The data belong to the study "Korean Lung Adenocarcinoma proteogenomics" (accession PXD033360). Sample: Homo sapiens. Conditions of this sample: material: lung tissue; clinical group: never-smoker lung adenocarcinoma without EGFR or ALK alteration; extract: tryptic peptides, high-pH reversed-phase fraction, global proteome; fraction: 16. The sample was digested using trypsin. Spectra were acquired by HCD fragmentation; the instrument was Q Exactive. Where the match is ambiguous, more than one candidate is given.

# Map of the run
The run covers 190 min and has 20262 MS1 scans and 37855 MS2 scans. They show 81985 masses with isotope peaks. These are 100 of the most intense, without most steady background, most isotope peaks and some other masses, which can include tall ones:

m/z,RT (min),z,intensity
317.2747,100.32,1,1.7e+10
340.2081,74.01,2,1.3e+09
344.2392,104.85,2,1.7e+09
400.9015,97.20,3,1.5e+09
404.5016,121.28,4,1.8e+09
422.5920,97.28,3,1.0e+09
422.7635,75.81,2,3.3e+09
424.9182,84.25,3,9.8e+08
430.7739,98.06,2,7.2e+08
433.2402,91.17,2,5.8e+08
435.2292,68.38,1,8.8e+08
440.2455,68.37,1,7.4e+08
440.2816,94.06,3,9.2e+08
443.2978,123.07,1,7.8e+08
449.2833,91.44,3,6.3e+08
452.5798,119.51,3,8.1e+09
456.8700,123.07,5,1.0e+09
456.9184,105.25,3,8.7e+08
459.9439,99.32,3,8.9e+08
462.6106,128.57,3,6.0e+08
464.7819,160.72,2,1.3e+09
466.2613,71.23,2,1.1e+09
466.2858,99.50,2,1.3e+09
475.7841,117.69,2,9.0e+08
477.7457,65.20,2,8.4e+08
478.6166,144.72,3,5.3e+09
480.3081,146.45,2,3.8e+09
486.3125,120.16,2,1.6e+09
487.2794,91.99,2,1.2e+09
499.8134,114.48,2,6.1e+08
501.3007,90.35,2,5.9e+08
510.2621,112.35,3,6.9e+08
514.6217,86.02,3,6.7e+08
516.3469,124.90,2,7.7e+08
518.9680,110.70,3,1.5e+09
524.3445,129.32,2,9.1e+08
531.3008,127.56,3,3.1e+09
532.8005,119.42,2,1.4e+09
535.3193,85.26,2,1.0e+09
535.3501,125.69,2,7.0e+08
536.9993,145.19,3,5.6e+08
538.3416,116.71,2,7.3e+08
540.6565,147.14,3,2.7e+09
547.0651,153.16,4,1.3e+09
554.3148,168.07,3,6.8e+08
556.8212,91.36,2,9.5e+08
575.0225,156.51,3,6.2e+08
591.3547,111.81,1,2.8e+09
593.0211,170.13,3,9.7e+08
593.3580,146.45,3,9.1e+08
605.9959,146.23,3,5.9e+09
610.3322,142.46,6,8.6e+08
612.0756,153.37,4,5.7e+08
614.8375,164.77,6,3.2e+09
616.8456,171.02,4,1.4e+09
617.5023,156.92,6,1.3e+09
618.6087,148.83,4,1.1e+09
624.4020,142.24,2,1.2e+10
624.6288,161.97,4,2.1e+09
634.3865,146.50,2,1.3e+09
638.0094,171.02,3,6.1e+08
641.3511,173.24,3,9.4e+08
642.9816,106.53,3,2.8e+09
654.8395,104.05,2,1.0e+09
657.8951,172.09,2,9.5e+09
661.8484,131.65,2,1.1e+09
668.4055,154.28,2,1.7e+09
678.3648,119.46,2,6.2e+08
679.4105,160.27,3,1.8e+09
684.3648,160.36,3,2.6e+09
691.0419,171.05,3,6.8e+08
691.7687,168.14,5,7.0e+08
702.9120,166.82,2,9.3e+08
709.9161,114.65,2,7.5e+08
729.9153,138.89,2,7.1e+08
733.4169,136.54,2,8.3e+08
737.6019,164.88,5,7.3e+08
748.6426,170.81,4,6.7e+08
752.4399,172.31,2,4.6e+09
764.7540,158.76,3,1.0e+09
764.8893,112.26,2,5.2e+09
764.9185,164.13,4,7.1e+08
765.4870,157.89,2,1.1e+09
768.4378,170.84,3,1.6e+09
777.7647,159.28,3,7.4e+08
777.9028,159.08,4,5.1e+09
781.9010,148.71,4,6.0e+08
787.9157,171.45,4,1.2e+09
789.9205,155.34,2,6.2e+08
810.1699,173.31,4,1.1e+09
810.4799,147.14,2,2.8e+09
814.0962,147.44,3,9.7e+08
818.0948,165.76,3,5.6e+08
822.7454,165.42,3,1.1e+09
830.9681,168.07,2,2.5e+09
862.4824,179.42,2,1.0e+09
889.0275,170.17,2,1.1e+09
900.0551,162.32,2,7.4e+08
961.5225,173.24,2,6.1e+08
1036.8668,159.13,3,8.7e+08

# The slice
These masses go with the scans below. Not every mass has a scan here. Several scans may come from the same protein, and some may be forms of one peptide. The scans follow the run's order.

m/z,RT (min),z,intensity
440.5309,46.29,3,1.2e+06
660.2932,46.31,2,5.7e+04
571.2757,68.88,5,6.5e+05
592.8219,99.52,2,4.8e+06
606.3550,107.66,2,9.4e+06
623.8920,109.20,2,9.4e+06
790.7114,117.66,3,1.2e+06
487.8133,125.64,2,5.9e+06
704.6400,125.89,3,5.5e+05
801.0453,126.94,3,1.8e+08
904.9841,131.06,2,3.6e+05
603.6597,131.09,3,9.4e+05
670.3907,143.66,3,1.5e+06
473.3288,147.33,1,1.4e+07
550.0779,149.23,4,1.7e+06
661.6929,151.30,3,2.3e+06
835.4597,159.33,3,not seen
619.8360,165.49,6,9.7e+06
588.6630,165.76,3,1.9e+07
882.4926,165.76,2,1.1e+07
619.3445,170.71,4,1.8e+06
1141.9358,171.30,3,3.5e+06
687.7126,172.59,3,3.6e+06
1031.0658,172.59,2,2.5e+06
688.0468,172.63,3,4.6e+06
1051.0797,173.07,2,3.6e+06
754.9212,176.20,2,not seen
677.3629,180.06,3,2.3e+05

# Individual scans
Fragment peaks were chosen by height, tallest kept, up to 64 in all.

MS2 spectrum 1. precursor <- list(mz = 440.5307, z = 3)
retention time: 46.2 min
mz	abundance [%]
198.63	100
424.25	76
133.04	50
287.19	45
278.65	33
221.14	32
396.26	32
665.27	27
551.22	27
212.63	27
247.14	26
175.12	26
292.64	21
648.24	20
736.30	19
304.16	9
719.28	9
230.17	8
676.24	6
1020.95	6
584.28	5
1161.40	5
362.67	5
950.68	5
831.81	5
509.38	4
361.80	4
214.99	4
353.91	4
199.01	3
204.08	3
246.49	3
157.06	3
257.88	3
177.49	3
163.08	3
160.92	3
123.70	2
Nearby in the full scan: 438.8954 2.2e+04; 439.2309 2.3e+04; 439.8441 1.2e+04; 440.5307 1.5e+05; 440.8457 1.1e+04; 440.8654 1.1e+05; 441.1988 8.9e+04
Best hit: [TMT6plex]-GHC[Carbamidomethyl]ANSC[Carbamidomethyl]ER
Posterior probability: 99%
Competing matches: none
Peak assignments:
imm(C(cam)) 133.04
y1 175.12
b2++ 212.63
tag ion 230.17
b1 287.19
b3++ 292.64
y2 304.16
a2 396.26
b2 424.25
y4 551.22
b3 584.28
y5-NH3 648.24
y5 665.27
y6-NH3 719.28
y6 736.30

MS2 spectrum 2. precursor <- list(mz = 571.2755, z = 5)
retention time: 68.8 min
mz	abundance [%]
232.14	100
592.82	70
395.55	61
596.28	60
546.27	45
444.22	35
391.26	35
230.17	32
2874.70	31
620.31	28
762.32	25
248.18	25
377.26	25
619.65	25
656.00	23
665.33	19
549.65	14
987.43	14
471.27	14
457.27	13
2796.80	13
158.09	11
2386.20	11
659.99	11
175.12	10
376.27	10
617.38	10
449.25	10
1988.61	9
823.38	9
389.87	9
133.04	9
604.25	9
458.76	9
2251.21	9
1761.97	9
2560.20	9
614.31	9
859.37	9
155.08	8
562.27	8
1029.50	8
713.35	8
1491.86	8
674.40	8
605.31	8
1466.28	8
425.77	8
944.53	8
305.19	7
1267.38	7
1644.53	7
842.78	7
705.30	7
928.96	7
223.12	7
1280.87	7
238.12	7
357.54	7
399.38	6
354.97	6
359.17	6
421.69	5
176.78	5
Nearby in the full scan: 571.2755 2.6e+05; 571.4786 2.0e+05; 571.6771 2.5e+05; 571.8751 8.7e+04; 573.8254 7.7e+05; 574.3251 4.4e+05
Best hit: [TMT6plex]-K[TMT6plex]GHC[Carbamidomethyl]QDINEC[Carbamidomethyl]RHPGTC[Carbamidomethyl]PDGR
Posterior probability: 99%
Competing matches: none
Peak assignments:
imm(C(cam)) 133.04
internal-PG 155.08
y1-NH3 158.09
y1 175.12
tag ion 230.17
y2 232.14
b3++ 391.26
b6+++ 395.55
y4 444.22
b4++ 471.27
b6++ 592.82
y5 604.25
b11+++ 619.65
b12+++ 665.33
y6 705.30
y7 762.32
y8 859.37
b11++ 928.96

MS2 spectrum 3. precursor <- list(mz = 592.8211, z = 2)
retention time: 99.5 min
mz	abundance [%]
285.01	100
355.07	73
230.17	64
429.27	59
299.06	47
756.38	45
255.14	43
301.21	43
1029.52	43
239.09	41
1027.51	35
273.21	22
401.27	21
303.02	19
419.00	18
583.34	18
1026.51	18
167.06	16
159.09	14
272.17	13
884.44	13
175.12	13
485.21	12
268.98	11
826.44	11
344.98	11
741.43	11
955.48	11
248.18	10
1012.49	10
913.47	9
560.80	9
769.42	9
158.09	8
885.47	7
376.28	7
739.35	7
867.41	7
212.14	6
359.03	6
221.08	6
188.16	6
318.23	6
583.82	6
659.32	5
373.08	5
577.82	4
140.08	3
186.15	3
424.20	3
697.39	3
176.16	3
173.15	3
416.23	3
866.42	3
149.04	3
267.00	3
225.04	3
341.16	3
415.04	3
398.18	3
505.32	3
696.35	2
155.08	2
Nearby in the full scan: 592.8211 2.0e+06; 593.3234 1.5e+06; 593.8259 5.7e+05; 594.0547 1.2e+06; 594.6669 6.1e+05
Best hit: [TMT6plex]-AQPGWGSPR
Posterior probability: 99%
Competing matches: none
Peak assignments:
y1-NH3 158.09
imm(W) 159.09
y1 175.12
tag ion 230.17
y2-NH3 255.14
y2 272.17
a1 273.21
b1 301.21
internal-PGW 341.16
internal-PGWG 398.18
a2 401.27
y4 416.23
b2 429.27
internal-PGWGS 485.21
b4 583.34
parent-H2O++ 583.82
y6 659.32
y7-NH3 739.35
a5 741.43
y7 756.38
b5 769.42
b6 826.44
y8-H2O 866.42
y8-NH3 867.41
y8 884.44
a7 885.47
b7 913.47

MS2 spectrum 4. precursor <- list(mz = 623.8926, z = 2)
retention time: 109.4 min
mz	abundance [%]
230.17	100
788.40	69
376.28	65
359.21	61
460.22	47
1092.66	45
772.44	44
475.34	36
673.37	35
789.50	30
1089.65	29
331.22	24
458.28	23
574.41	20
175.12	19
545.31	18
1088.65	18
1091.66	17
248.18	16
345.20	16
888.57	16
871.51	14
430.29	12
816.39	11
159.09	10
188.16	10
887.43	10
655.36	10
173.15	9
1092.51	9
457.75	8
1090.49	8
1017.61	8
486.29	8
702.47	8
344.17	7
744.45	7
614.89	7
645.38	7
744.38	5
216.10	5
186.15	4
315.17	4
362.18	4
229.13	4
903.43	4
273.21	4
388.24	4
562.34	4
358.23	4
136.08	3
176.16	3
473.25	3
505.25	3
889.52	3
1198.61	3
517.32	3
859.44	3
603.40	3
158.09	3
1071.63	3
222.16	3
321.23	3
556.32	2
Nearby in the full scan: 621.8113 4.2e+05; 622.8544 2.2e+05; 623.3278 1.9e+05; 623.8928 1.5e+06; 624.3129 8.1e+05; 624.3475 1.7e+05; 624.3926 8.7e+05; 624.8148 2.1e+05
Best hit: [TMT6plex]-EVSQVVK[TMT6plex]
Posterior probability: 99%
Competing matches: none
Peak assignments:
internal-SQ 216.10
tag ion 230.17
internal-VSQ 315.17
a1 331.22
b1 359.21
y1 376.28
a2 430.29
b2 458.28
y2 475.34
a3 517.32
b3 545.31
y3 574.41
parent-H2O++ 614.89
a4 645.38
b4-H2O 655.36
b4 673.37
y4 702.47
a5 744.45
b5 772.44
y5 789.50
b6 871.51
y6 888.57

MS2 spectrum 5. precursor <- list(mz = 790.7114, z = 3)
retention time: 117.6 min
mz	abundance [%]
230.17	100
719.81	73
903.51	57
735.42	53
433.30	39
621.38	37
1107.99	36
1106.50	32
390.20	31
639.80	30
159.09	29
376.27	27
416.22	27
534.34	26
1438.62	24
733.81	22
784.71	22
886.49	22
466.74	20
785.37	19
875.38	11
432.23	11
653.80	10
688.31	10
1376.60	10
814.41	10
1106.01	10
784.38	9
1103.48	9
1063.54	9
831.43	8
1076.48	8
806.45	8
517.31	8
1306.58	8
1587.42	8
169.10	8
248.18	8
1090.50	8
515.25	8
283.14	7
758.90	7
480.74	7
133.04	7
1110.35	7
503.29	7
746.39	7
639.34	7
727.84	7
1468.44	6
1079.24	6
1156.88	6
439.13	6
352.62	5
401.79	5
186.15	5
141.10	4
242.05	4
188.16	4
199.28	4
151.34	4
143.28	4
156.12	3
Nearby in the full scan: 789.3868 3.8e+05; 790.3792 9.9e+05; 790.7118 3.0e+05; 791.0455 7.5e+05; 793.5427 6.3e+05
Best hit: [TMT6plex]-C[Carbamidomethyl]IGRDEC[Carbamidomethyl]WC[Carbamidomethyl]PANSTGK[TMT6plex] isolated at M+1
Posterior probability: 99%
Competing matches: none
Peak assignments:
imm(C(cam)) 133.04
internal-PA-CO 141.10
imm(W) 159.09
internal-PA 169.10
tag ion 230.17
internal-PAN 283.14
y1 376.27
b1 390.20
b5++ 416.22
y2 433.30
b6++ 480.74
b2 503.29
y3 534.34
y4 621.38
b8++ 653.80
b9++ 733.81
y5 735.42
parent-H2O+++ 784.38
parent-NH3+++ 784.71
y6 806.45
b5-NH3 814.41
b5 831.43
y7 903.51
y8 1063.54
b7-NH3 1103.48
b8 1306.58

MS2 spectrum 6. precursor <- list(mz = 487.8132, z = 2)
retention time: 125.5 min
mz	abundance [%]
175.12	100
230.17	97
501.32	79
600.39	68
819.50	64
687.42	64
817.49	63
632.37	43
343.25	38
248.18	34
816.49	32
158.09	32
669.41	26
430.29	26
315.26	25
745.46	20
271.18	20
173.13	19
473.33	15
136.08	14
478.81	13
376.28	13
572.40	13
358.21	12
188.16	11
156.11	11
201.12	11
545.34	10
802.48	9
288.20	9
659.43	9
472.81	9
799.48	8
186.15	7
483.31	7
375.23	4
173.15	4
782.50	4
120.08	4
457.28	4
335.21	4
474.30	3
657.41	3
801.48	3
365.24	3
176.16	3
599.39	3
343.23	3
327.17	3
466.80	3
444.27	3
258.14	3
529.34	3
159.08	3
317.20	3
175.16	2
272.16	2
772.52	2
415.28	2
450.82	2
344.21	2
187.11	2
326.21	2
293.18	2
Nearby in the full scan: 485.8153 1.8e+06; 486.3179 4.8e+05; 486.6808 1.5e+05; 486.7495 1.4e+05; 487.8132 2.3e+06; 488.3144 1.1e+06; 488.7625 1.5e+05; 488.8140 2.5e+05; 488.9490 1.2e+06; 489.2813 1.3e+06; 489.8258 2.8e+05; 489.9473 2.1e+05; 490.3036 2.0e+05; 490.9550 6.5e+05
Best hit: [TMT6plex]-LSAVSLR
Posterior probability: 99%
Competing matches: none
Peak assignments:
y1-NH3 158.09
internal-SA 159.08
internal-SL-CO 173.13
y1 175.12
internal-VS 187.11
internal-SL 201.12
tag ion 230.17
internal-SAV 258.14
y2-NH3 271.18
y2 288.20
a1 315.26
b1 343.25
y3-NH3 358.21
y3 375.23
b2 430.29
y4-NH3 457.28
a3 473.33
y4 474.30
parent-H2O++ 478.81
b3-H2O 483.31
b3 501.32
y5 545.34
a4 572.40
b4 600.39
y6 632.37
a5 659.43
b5-H2O 669.41
b5 687.42
b6-H2O 782.50

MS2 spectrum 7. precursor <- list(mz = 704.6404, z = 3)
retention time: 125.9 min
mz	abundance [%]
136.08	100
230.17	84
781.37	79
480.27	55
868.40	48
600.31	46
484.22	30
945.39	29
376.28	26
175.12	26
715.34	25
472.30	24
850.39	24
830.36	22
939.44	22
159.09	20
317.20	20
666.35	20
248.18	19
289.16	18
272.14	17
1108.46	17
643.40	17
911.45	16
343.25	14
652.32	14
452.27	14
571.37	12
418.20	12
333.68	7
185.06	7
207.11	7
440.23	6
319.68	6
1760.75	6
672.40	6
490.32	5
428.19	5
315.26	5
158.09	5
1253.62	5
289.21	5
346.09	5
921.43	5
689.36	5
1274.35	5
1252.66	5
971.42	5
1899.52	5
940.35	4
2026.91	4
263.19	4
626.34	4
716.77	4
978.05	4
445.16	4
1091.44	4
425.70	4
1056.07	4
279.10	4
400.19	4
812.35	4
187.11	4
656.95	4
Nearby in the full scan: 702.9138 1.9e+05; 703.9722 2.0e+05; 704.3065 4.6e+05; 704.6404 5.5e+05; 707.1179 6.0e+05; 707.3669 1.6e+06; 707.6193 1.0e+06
Best hit: [TMT6plex]-SYWDSAYDDDVM[Oxidation]ENR isolated at M+1
Posterior probability: 90%
Competing matches: none
Peak assignments:
imm(Y) 136.08
y1-NH3 158.09
imm(W) 159.09
y1 175.12
tag ion 230.17
y2-NH3 272.14
internal-YD 279.10
y2 289.16
a1 289.21
b1 317.20
internal-DDD 346.09
y3-H2O 400.19
y3 418.20
internal-DDDV 445.16
a2 452.27
b2 480.27
y5-CH4SO 600.31
b3 666.35
y6-CH4SO 715.34
b4 781.37
y7-CH4SO 830.36
b5-H2O 850.39
b5 868.40
a6 911.45
b6-H2O 921.43
b6 939.44
y8-CH4SO 945.39
y9-CH4SO 1108.46

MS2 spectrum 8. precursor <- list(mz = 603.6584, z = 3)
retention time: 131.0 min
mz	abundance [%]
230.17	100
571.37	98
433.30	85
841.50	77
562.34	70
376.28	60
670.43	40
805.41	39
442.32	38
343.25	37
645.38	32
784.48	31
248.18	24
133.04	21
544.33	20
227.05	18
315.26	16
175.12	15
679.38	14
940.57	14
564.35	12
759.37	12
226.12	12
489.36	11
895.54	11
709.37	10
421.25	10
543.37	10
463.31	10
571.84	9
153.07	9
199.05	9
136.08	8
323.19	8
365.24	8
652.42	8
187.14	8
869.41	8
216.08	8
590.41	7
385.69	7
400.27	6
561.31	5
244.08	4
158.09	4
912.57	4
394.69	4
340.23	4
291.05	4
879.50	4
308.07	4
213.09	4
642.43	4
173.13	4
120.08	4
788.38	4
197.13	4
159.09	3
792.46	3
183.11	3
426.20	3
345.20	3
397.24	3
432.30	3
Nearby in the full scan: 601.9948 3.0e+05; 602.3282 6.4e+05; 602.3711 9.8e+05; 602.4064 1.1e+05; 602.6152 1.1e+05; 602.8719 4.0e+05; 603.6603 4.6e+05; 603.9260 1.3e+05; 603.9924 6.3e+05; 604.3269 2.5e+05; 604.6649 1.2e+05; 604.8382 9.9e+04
Best hit: [TMT6plex]-IVEVNGVC[Carbamidomethyl]M[Oxidation]EGK[TMT6plex]
Posterior probability: 99%
Competing matches: none
Peak assignments:
imm(C(cam)) 133.04
tag ion 230.17
internal-C[Carbamidomethyl]M[Oxidation] 308.07
a1 315.26
b1 343.25
y1 376.28
y5-H2O++ 426.20
y2 433.30
b2 442.32
a3 543.37
y3-H2O 544.33
y3 562.34
b3 571.37
a4 642.43
y4-CH4SO 645.38
b4-H2O 652.42
b4 670.43
y4 709.37
b5 784.48
y5-CH4SO 805.41
b6 841.50
y5 869.41
a7 912.57
b7 940.57

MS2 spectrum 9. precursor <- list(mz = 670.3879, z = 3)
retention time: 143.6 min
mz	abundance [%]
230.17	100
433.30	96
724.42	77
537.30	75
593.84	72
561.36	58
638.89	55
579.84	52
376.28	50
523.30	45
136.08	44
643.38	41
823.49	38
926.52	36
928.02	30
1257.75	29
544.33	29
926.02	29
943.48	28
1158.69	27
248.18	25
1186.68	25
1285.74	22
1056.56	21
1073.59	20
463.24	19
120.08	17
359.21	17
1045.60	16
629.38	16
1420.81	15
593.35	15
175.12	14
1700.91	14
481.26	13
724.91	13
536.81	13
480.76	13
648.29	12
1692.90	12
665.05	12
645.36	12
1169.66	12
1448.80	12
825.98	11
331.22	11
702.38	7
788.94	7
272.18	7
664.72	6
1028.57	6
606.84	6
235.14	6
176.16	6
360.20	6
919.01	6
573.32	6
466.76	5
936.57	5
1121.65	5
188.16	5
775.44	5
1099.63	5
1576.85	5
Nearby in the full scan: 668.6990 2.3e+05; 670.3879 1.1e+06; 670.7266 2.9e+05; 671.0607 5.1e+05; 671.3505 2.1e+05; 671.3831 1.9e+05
Best hit: [TMT6plex]-EFRGPSGLLVYQGK[TMT6plex]
Posterior probability: 99%
Competing matches: none
Peak assignments:
imm(F) 120.08
imm(Y) 136.08
tag ion 230.17
a1 331.22
b1 359.21
b4++ 360.20
y1 376.28
y2 433.30
b7++ 480.76
b7++ iso1 481.26
b8++ 537.30
y3-NH3 544.33
y3 561.36
b9++ 593.84
b10++ 643.38
b3-NH3 645.36
parent-NH3+++ 664.72
parent-NH3+++ iso1 665.05
b4-NH3 702.38
y4 724.42
b11++ 724.91
b12++ 788.94
y5 823.49
y13++ 825.98
y6 936.57
b7-NH3 943.48
a8 1045.60
b8-NH3 1056.56
b8 1073.59
a9 1158.69
b9-NH3 1169.66
b9 1186.68
a10 1257.75
b10 1285.74
a11 1420.81
b11 1448.80

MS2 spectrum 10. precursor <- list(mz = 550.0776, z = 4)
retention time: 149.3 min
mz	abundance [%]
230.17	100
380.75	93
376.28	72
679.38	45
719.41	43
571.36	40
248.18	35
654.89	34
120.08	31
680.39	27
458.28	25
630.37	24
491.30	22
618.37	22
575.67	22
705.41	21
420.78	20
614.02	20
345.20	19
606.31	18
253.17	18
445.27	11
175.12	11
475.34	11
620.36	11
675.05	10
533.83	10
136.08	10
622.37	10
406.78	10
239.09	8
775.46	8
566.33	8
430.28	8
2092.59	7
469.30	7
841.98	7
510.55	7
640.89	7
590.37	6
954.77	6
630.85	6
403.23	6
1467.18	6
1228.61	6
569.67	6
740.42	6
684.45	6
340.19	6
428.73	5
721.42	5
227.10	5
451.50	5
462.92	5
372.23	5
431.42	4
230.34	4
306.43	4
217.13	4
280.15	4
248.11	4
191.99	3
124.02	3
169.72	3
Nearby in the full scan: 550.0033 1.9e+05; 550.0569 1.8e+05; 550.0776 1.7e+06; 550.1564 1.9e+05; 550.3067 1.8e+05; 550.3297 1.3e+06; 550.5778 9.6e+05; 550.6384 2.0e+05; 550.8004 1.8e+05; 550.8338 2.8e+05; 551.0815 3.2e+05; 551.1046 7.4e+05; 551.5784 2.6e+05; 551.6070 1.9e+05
Best hit: [TMT6plex]-DILLRPELEELRN[Deamidated]K[TMT6plex]
Posterior probability: 99%
Competing matches: none
Peak assignments:
internal-PE 227.10
tag ion 230.17
internal-PEL 340.19
b1 345.20
y4-NH3++ 372.23
y1 376.28
y4++ 380.75
b5++ 420.78
a2 430.28
y5++ 445.27
b2 458.28
b6++ 469.30
y2 491.30
b7++ 533.83
y7++ 566.33
b12+++ 569.67
b3 571.36
b8++ 590.37
y13+++ 618.37
y3-NH3 630.37
y8++ 630.85
b9++ 654.89
y9++ 679.38
b4 684.45
b10++ 719.41

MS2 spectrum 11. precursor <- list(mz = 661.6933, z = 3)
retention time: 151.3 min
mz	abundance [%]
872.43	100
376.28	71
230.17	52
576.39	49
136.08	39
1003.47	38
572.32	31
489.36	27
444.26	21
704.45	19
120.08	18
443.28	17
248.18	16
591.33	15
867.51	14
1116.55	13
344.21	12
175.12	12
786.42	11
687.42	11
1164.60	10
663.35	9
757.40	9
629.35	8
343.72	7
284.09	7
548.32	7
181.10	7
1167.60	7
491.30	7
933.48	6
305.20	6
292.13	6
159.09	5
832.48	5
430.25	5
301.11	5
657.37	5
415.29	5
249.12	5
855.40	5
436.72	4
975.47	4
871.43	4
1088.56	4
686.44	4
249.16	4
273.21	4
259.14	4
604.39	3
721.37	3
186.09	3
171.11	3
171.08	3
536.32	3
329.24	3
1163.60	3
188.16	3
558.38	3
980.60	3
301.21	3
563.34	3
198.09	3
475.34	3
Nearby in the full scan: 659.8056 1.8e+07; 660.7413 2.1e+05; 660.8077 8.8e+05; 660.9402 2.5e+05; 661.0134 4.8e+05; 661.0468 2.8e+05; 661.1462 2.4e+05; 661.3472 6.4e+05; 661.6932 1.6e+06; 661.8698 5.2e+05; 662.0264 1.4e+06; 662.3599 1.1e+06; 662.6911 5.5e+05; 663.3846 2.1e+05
Best hit: [TMT6plex]-NVEGQDMLYQSLK[TMT6plex]
Posterior probability: 99%
Competing matches: none
Peak assignments:
imm(Y) 136.08
internal-GQ 186.09
tag ion 230.17
internal-YQ 292.13
internal-GQD 301.11
y4-H2O++ 343.72
b1 344.21
y1 376.28
a2 415.29
b2 443.28
y2 489.36
y3-H2O 558.38
b3 572.32
y3 576.39
b4 629.35
y4-H2O 686.44
y4-NH3 687.42
y4 704.45
b5 757.40
b6-NH3 855.40
y5 867.51
b6 872.43
a7 975.47
y6 980.60
b7 1003.47
a8 1088.56
b8 1116.55

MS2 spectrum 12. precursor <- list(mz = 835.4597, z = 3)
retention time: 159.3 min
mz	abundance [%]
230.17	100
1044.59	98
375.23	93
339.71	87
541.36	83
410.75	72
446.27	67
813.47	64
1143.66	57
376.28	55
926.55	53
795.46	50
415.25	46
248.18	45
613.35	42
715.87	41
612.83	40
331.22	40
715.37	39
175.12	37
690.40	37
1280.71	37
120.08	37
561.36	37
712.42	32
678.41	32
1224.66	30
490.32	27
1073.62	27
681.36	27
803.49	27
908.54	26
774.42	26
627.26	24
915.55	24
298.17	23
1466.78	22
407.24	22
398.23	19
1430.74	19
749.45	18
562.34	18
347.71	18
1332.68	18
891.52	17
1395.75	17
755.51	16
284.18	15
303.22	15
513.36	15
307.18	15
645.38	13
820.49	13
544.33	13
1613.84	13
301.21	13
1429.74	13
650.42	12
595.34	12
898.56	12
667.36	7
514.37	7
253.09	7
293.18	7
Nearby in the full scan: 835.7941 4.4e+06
Best hit: [TMT6plex]-TPLHAAAFADHVEC[Carbamidomethyl]LQLLLR
Posterior probability: 99%
Competing matches: none
Peak assignments:
imm(F) 120.08
y1 175.12
tag ion 230.17
internal-DH 253.09
a1 303.22
b1 331.22
b4++ 339.71
b5++ 375.23
b6++ 410.75
b7++ 446.27
a3 513.36
y4 514.37
b3 541.36
b10++ 612.83
a4 650.42
b4 678.41
b11++ 681.36
b5 749.45
y6 755.51
b6 820.49
b7 891.52
y7 915.55
y8 1044.59
y9 1143.66
b10 1224.66
y10 1280.71
y11 1395.75
y12 1466.78
y13 1613.84

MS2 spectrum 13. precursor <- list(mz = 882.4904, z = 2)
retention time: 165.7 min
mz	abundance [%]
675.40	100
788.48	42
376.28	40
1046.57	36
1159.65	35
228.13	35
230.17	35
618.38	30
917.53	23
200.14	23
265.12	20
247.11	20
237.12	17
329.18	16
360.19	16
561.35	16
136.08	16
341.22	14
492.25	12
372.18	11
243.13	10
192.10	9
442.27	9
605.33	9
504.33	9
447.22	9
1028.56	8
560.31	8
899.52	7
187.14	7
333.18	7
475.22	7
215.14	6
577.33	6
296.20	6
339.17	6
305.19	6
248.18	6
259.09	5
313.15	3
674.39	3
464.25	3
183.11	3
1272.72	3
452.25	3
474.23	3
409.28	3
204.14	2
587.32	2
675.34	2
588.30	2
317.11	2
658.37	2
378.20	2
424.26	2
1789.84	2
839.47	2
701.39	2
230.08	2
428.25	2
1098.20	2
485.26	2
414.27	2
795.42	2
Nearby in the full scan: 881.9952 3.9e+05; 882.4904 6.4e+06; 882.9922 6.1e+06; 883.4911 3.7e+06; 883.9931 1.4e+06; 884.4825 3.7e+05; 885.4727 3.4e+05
Best hit: YTLNILEEIGGGQK[TMT6plex]
Posterior probability: 99%
Competing matches: none
Peak assignments:
imm(Y) 136.08
internal-TL-CO 187.14
internal-LN-CO 200.14
internal-TL 215.14
internal-LN 228.13
tag ion 230.17
a2 237.12
internal-LE 243.13
b2-H2O 247.11
internal-EE 259.09
b2 265.12
internal-TLN 329.18
internal-LNI 341.22
b3-H2O 360.19
internal-LEE 372.18
y1 376.28
b3 378.20
internal-TLNI 442.27
a4 464.25
b4-H2O 474.23
b4-NH3 475.22
internal-ILEE 485.26
b4 492.25
y2 504.33
y3 561.35
a5 577.33
b5-H2O 587.32
b5-NH3 588.30
b5 605.33
y4 618.38
y5-NH3 658.37
y5 675.40
b6-NH3 701.39
y6 788.48
y7-H2O 899.52
y7 917.53
y8-H2O 1028.56
y8 1046.57
y9 1159.65

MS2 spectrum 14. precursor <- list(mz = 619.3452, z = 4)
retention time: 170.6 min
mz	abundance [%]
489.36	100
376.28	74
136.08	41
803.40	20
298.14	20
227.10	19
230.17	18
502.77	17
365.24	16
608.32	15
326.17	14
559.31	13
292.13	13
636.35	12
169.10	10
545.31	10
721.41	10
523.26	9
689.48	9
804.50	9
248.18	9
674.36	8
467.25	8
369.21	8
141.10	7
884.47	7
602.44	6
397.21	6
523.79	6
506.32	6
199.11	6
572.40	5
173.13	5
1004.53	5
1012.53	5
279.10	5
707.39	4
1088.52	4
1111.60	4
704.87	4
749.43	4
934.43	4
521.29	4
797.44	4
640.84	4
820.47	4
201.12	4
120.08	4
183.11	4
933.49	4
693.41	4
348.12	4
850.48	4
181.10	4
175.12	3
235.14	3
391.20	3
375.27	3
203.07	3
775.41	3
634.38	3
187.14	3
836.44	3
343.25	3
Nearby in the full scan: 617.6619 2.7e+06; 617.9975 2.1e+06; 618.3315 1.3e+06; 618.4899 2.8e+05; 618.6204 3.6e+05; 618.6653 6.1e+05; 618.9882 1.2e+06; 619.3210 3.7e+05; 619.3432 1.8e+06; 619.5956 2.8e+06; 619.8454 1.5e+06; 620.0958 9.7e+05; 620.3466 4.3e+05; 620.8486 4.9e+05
Best hit: [TMT6plex]-APEVSQYIYQVYDSILK[TMT6plex]
Posterior probability: 90%
Competing matches: none
Peak assignments:
imm(Y) 136.08
tag ion 230.17
internal-PEV 326.17
y1 376.28
internal-YQV 391.20
y2 489.36
y3 602.44
y4 689.48
y5 804.50
b7 1004.53

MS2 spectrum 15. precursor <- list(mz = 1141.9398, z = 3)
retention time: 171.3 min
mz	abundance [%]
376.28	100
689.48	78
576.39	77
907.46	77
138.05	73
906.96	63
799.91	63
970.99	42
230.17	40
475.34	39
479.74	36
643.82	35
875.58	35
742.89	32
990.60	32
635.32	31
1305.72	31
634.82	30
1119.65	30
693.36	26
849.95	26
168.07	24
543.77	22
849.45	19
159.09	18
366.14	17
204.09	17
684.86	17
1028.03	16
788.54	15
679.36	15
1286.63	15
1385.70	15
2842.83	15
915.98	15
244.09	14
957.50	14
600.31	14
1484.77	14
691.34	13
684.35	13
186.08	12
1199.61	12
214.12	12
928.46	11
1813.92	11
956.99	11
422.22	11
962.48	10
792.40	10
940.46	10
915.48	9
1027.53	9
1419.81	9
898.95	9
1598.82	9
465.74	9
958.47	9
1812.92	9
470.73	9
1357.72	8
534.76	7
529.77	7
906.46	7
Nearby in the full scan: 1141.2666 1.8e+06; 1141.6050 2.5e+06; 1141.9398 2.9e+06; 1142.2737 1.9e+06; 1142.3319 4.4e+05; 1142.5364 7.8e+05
Best hit: [TMT6plex]-ASSTDM[Oxidation]PSQISVVNVDQLWEDSVLTVK[TMT6plex] isolated at M+1
Posterior probability: 75%
Competing matches: [TMT6plex]-ASSTDMP[Oxidation]SQISVVNVDQLWEDSVLTVK[TMT6plex] isolated at M+1, 5%; [TMT6plex]-ASSTDM[Oxidation]PSQISVVN[Deamidated]VDQLWEDSVLTVK[TMT6plex], 5%
Peak assignments, assuming the first:
imm(W) 159.09
tag ion 230.17
y1 376.28
y2 475.34
y3 576.39
y4 689.48
b5 691.34
y5 788.54
y6 875.58
b8-CH4SO 958.47
y7 990.60
y8 1119.65
b10-CH4SO 1199.61
b11-CH4SO 1286.63
y9 1305.72
y22-H2O++ 1357.72
b12-CH4SO 1385.70
b13-CH4SO 1484.77
b14-CH4SO 1598.82
b16-CH4SO 1812.92
b16-CH4SO iso1 1813.92

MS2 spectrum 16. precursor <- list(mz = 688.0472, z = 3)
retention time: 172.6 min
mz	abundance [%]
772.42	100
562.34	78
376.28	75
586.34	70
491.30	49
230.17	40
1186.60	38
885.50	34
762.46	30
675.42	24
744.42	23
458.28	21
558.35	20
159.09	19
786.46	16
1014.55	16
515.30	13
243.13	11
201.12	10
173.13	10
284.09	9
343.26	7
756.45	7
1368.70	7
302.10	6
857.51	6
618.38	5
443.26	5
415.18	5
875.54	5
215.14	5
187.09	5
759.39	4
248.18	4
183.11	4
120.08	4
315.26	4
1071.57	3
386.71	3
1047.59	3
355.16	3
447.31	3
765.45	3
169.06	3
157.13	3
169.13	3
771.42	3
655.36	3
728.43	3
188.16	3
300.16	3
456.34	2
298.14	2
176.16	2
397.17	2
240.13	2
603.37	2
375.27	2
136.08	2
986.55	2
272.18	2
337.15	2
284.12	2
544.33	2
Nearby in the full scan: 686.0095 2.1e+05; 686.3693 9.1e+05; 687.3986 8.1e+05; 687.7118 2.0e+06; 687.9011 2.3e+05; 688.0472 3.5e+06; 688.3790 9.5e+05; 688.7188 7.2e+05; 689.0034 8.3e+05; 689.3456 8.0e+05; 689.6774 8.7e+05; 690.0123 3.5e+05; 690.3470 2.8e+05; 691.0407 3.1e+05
Best hit: [TMT6plex]-LDGAWLEGDLSLADK[TMT6plex] isolated at M+1
Posterior probability: 99%
Competing matches: none
Peak assignments:
imm(W) 159.09
internal-LS-CO 173.13
internal-LS-H2O 183.11
internal-LS 201.12
internal-LE-CO 215.14
tag ion 230.17
internal-LE 243.13
internal-EGD-H2O 284.09
internal-LEG 300.16
internal-EGD 302.10
a1 315.26
b1 343.26
y1 376.28
internal-LEGD 415.18
b2 458.28
y2 491.30
b3 515.30
y3-H2O 544.33
a4 558.35
y3 562.34
b4 586.34
y4 675.42
a5 744.42
y5 762.46
b5 772.42
a6 857.51
y6 875.54
b6 885.50
a7 986.55
b7 1014.55
y8 1047.59
b8 1071.57
b9 1186.60
b11-H2O 1368.70

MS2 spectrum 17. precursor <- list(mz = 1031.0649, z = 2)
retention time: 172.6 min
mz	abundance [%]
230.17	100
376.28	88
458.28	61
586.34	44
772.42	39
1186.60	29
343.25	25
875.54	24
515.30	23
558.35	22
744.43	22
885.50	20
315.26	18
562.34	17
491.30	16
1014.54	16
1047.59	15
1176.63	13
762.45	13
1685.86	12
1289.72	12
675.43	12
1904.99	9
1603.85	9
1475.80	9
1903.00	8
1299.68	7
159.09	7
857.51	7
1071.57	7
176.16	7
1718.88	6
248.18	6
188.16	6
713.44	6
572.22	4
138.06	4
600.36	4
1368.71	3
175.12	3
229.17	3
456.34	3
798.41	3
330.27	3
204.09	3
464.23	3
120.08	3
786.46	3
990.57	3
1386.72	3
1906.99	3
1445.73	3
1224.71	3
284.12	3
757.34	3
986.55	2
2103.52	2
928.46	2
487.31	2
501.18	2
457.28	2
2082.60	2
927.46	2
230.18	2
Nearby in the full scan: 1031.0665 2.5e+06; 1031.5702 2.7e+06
Best hit: [TMT6plex]-LDGAWLEGDLSLADK[TMT6plex]
Posterior probability: 99%
Competing matches: none
Peak assignments:
imm(W) 159.09
tag ion 230.17
a1 315.26
b1 343.25
y1 376.28
b2 458.28
a3 487.31
y2 491.30
b3 515.30
a4 558.35
y3 562.34
b4 586.34
y4 675.43
a5 744.43
y5 762.45
b5 772.42
a6 857.51
y6 875.54
b6 885.50
a7 986.55
y7 990.57
b7 1014.54
y8 1047.59
b8 1071.57
y9 1176.63
b9 1186.60
y10 1289.72
b10 1299.68
b11-H2O 1368.71
b11 1386.72
y11 1475.80
y13 1603.85
b14 1685.86
y14 1718.88

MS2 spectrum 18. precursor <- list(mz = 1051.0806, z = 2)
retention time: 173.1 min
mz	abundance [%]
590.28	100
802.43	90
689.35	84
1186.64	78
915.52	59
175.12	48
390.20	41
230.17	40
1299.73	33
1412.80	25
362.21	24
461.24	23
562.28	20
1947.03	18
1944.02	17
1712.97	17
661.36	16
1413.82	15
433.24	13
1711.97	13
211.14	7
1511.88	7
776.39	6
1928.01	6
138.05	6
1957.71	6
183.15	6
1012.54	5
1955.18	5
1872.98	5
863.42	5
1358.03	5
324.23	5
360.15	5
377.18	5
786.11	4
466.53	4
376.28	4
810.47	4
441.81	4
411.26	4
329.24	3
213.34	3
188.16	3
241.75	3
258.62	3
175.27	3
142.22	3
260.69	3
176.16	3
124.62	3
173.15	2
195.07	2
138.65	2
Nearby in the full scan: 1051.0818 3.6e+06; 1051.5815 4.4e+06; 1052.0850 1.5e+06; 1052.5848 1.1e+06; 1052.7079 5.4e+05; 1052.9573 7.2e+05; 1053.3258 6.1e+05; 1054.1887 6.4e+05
Best hit: [TMT6plex]-C[Carbamidomethyl]AEVIIPLLSSVNVSDR
Posterior probability: 99%
Competing matches: none
Peak assignments:
y1 175.12
internal-IP-CO 183.15
internal-IP 211.14
tag ion 230.17
internal-IIP 324.23
y3-NH3 360.15
a1 362.21
y3 377.18
b1 390.20
internal-PLLS 411.26
a2 433.24
b2 461.24
a3 562.28
b3 590.28
a4 661.36
b4 689.35
y7 776.39
b5 802.43
y8 863.42
b6 915.52
y11 1186.64
y12 1299.73
b11 1412.80
b12 1511.88
y16 1711.97
y16 iso1 1712.97

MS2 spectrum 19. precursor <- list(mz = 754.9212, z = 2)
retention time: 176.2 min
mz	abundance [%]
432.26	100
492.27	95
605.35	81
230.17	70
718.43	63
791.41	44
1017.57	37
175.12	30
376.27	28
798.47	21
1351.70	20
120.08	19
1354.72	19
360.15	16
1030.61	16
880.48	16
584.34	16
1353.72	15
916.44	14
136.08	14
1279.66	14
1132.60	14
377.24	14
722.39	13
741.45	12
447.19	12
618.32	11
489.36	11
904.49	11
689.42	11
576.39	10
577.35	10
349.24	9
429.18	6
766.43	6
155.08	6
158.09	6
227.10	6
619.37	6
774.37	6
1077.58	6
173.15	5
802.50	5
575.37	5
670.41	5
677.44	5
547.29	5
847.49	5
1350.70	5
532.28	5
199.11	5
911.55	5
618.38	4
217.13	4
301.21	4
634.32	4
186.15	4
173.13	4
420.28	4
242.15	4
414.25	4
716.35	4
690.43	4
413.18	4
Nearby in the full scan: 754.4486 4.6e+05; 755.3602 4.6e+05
Best hit: [TMT6plex]-FDLIPFDSLGR
Posterior probability: 99%
Competing matches: none
Peak assignments:
imm(F) 120.08
y1-NH3 158.09
y1 175.12
tag ion 230.17
a1 349.24
internal-PFD 360.15
b1 377.24
y4-H2O 414.25
y4 432.26
internal-PFDS 447.19
b2 492.27
y5 547.29
a3 577.35
b3 605.35
b4 718.43
y7-NH3 774.37
y7 791.41
y8 904.49
y9 1017.57
b7 1077.58
y10 1132.60

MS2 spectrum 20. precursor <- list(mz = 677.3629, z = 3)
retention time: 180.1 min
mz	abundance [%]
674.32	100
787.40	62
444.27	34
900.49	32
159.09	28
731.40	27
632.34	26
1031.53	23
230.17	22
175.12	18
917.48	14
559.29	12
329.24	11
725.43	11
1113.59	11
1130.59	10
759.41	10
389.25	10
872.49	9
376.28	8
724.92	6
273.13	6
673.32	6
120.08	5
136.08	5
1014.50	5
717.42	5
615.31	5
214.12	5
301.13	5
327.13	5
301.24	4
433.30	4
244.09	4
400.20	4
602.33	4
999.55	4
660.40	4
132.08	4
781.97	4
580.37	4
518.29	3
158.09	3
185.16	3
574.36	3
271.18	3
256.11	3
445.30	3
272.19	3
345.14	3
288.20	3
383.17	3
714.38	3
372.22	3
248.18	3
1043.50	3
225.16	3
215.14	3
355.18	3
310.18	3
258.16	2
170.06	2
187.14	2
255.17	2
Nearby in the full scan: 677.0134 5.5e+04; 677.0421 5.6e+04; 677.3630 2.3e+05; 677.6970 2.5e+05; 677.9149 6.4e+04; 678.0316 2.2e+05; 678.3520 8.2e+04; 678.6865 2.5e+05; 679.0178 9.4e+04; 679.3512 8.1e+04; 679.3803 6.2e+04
Best hit: [TMT6plex]-VN[Deamidated]DDIIVNWVNETLR
Posterior probability: 99%
Competing matches: none
Peak assignments:
y1-NH3 158.09
imm(W) 159.09
y1 175.12
internal-TL-CO 187.14
internal-VN 214.12
internal-TL 215.14
tag ion 230.17
internal-NE 244.09
y2-NH3 271.18
internal-NW-CO 273.13
y2 288.20
internal-NW 301.13
a1 301.24
internal-NET-H2O 327.13
b1 329.24
internal-NET 345.14
y3-NH3 372.22
y3 389.25
internal-VNW 400.20
b2 444.27
y4 518.29
b3 559.29
y5-NH3 615.31
y5 632.34
b4 674.32
y6-NH3 714.38
y6 731.40
a5 759.41
b5 787.40
a6 872.49
b6 900.49
y7 917.48
b7 999.55
y8-NH3 1014.50
y8 1031.53
b8 1113.59
y9 1130.59

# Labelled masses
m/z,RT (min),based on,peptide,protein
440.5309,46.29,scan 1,[TMT6plex]-GHC[Carbamidomethyl]ANSC[Carbamidomethyl]ER,LTBP2
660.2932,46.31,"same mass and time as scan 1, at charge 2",[TMT6plex]-GHC[Carbamidomethyl]ANSC[Carbamidomethyl]ER,LTBP2
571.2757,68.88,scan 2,[TMT6plex]-K[TMT6plex]GHC[Carbamidomethyl]QDINEC[Carbamidomethyl]RHPGTC[Carbamidomethyl]PDGR,LTBP2
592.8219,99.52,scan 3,[TMT6plex]-AQPGWGSPR,LTBP2
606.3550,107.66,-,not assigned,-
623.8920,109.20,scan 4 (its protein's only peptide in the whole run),[TMT6plex]-EVSQVVK[TMT6plex],SLC6A14 (rests on one peptide)
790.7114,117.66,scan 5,[TMT6plex]-C[Carbamidomethyl]IGRDEC[Carbamidomethyl]WC[Carbamidomethyl]PANSTGK[TMT6plex] isolated at M+1,LTBP2
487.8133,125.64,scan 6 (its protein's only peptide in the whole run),[TMT6plex]-LSAVSLR,SNX17 (rests on one peptide)
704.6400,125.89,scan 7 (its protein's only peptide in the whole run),[TMT6plex]-SYWDSAYDDDVM[Oxidation]ENR isolated at M+1,SNX17 (rests on one peptide)
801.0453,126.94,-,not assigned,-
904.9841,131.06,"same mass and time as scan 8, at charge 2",[TMT6plex]-IVEVNGVC[Carbamidomethyl]M[Oxidation]EGK[TMT6plex],NHERF1
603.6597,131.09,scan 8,[TMT6plex]-IVEVNGVC[Carbamidomethyl]M[Oxidation]EGK[TMT6plex],NHERF1
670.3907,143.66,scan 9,[TMT6plex]-EFRGPSGLLVYQGK[TMT6plex],CYB5R3
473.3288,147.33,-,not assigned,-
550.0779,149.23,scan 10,[TMT6plex]-DILLRPELEELRN[Deamidated]K[TMT6plex],CYB5R3
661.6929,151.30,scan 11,[TMT6plex]-NVEGQDMLYQSLK[TMT6plex],AP2B1 (or a close relative)
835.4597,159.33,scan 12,[TMT6plex]-TPLHAAAFADHVEC[Carbamidomethyl]LQLLLR,ANKRD44
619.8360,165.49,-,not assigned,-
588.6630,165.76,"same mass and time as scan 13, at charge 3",YTLNILEEIGGGQK[TMT6plex],LCP1
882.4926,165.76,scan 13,YTLNILEEIGGGQK[TMT6plex],LCP1
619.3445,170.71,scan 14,[TMT6plex]-APEVSQYIYQVYDSILK[TMT6plex],AP2B1
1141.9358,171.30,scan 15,[TMT6plex]-ASSTDM[Oxidation]PSQISVVNVDQLWEDSVLTVK[TMT6plex] isolated at M+1 (modification uncertain),AHNAK2
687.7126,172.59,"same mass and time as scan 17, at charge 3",[TMT6plex]-LDGAWLEGDLSLADK[TMT6plex],AHNAK2
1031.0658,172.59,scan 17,[TMT6plex]-LDGAWLEGDLSLADK[TMT6plex],AHNAK2
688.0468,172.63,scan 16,[TMT6plex]-LDGAWLEGDLSLADK[TMT6plex] isolated at M+1,AHNAK2
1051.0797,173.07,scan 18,[TMT6plex]-C[Carbamidomethyl]AEVIIPLLSSVNVSDR,ANKRD44
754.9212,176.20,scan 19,[TMT6plex]-FDLIPFDSLGR,WWC3
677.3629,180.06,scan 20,[TMT6plex]-VN[Deamidated]DDIIVNWVNETLR,LCP1

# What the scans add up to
- Scans 1, 2, 3 and 5: 4 peptides of Latent-transforming growth factor beta-binding protein 2 (LTBP2, Q14767). These scans cover residues 88-96, 367-375, 410-425 and 965-984 of its 1821 residues.
- Scans 6 and 7: 2 peptides of Sorting nexin-17 (SNX17, Q15036). These scans cover residues 204-218 and 436-442 of its 470 residues.
- Scans 9 and 10: 2 peptides of NADH-cytochrome b5 reductase 3 (CYB5R3, P00387). These scans cover residues 141-154 and 215-228 of its 301 residues.
- Scans 11 and 14: 2 peptides of AP-2 complex subunit beta (AP2B1, P63010). These scans cover residues 880-892 and 920-936 of its 937 residues. 1 of the peptides could also come from a close relative.
- Scans 12 and 18: 2 peptides of Serine/threonine-protein phosphatase 6 regulatory ankyrin repeat subunit B (ANKRD44, Q8N8A2). These scans cover residues 122-138 and 841-860 of its 993 residues.
- Scans 13 and 20: 2 peptides of Plastin-2 (LCP1, P13796). These scans cover residues 502-530 of its 627 residues.
- Scans 15, 16 and 17: 2 peptides of Protein AHNAK2 (AHNAK2, Q8IVF2). These scans cover residues 975-989 and 5359-5385 of its 5795 residues.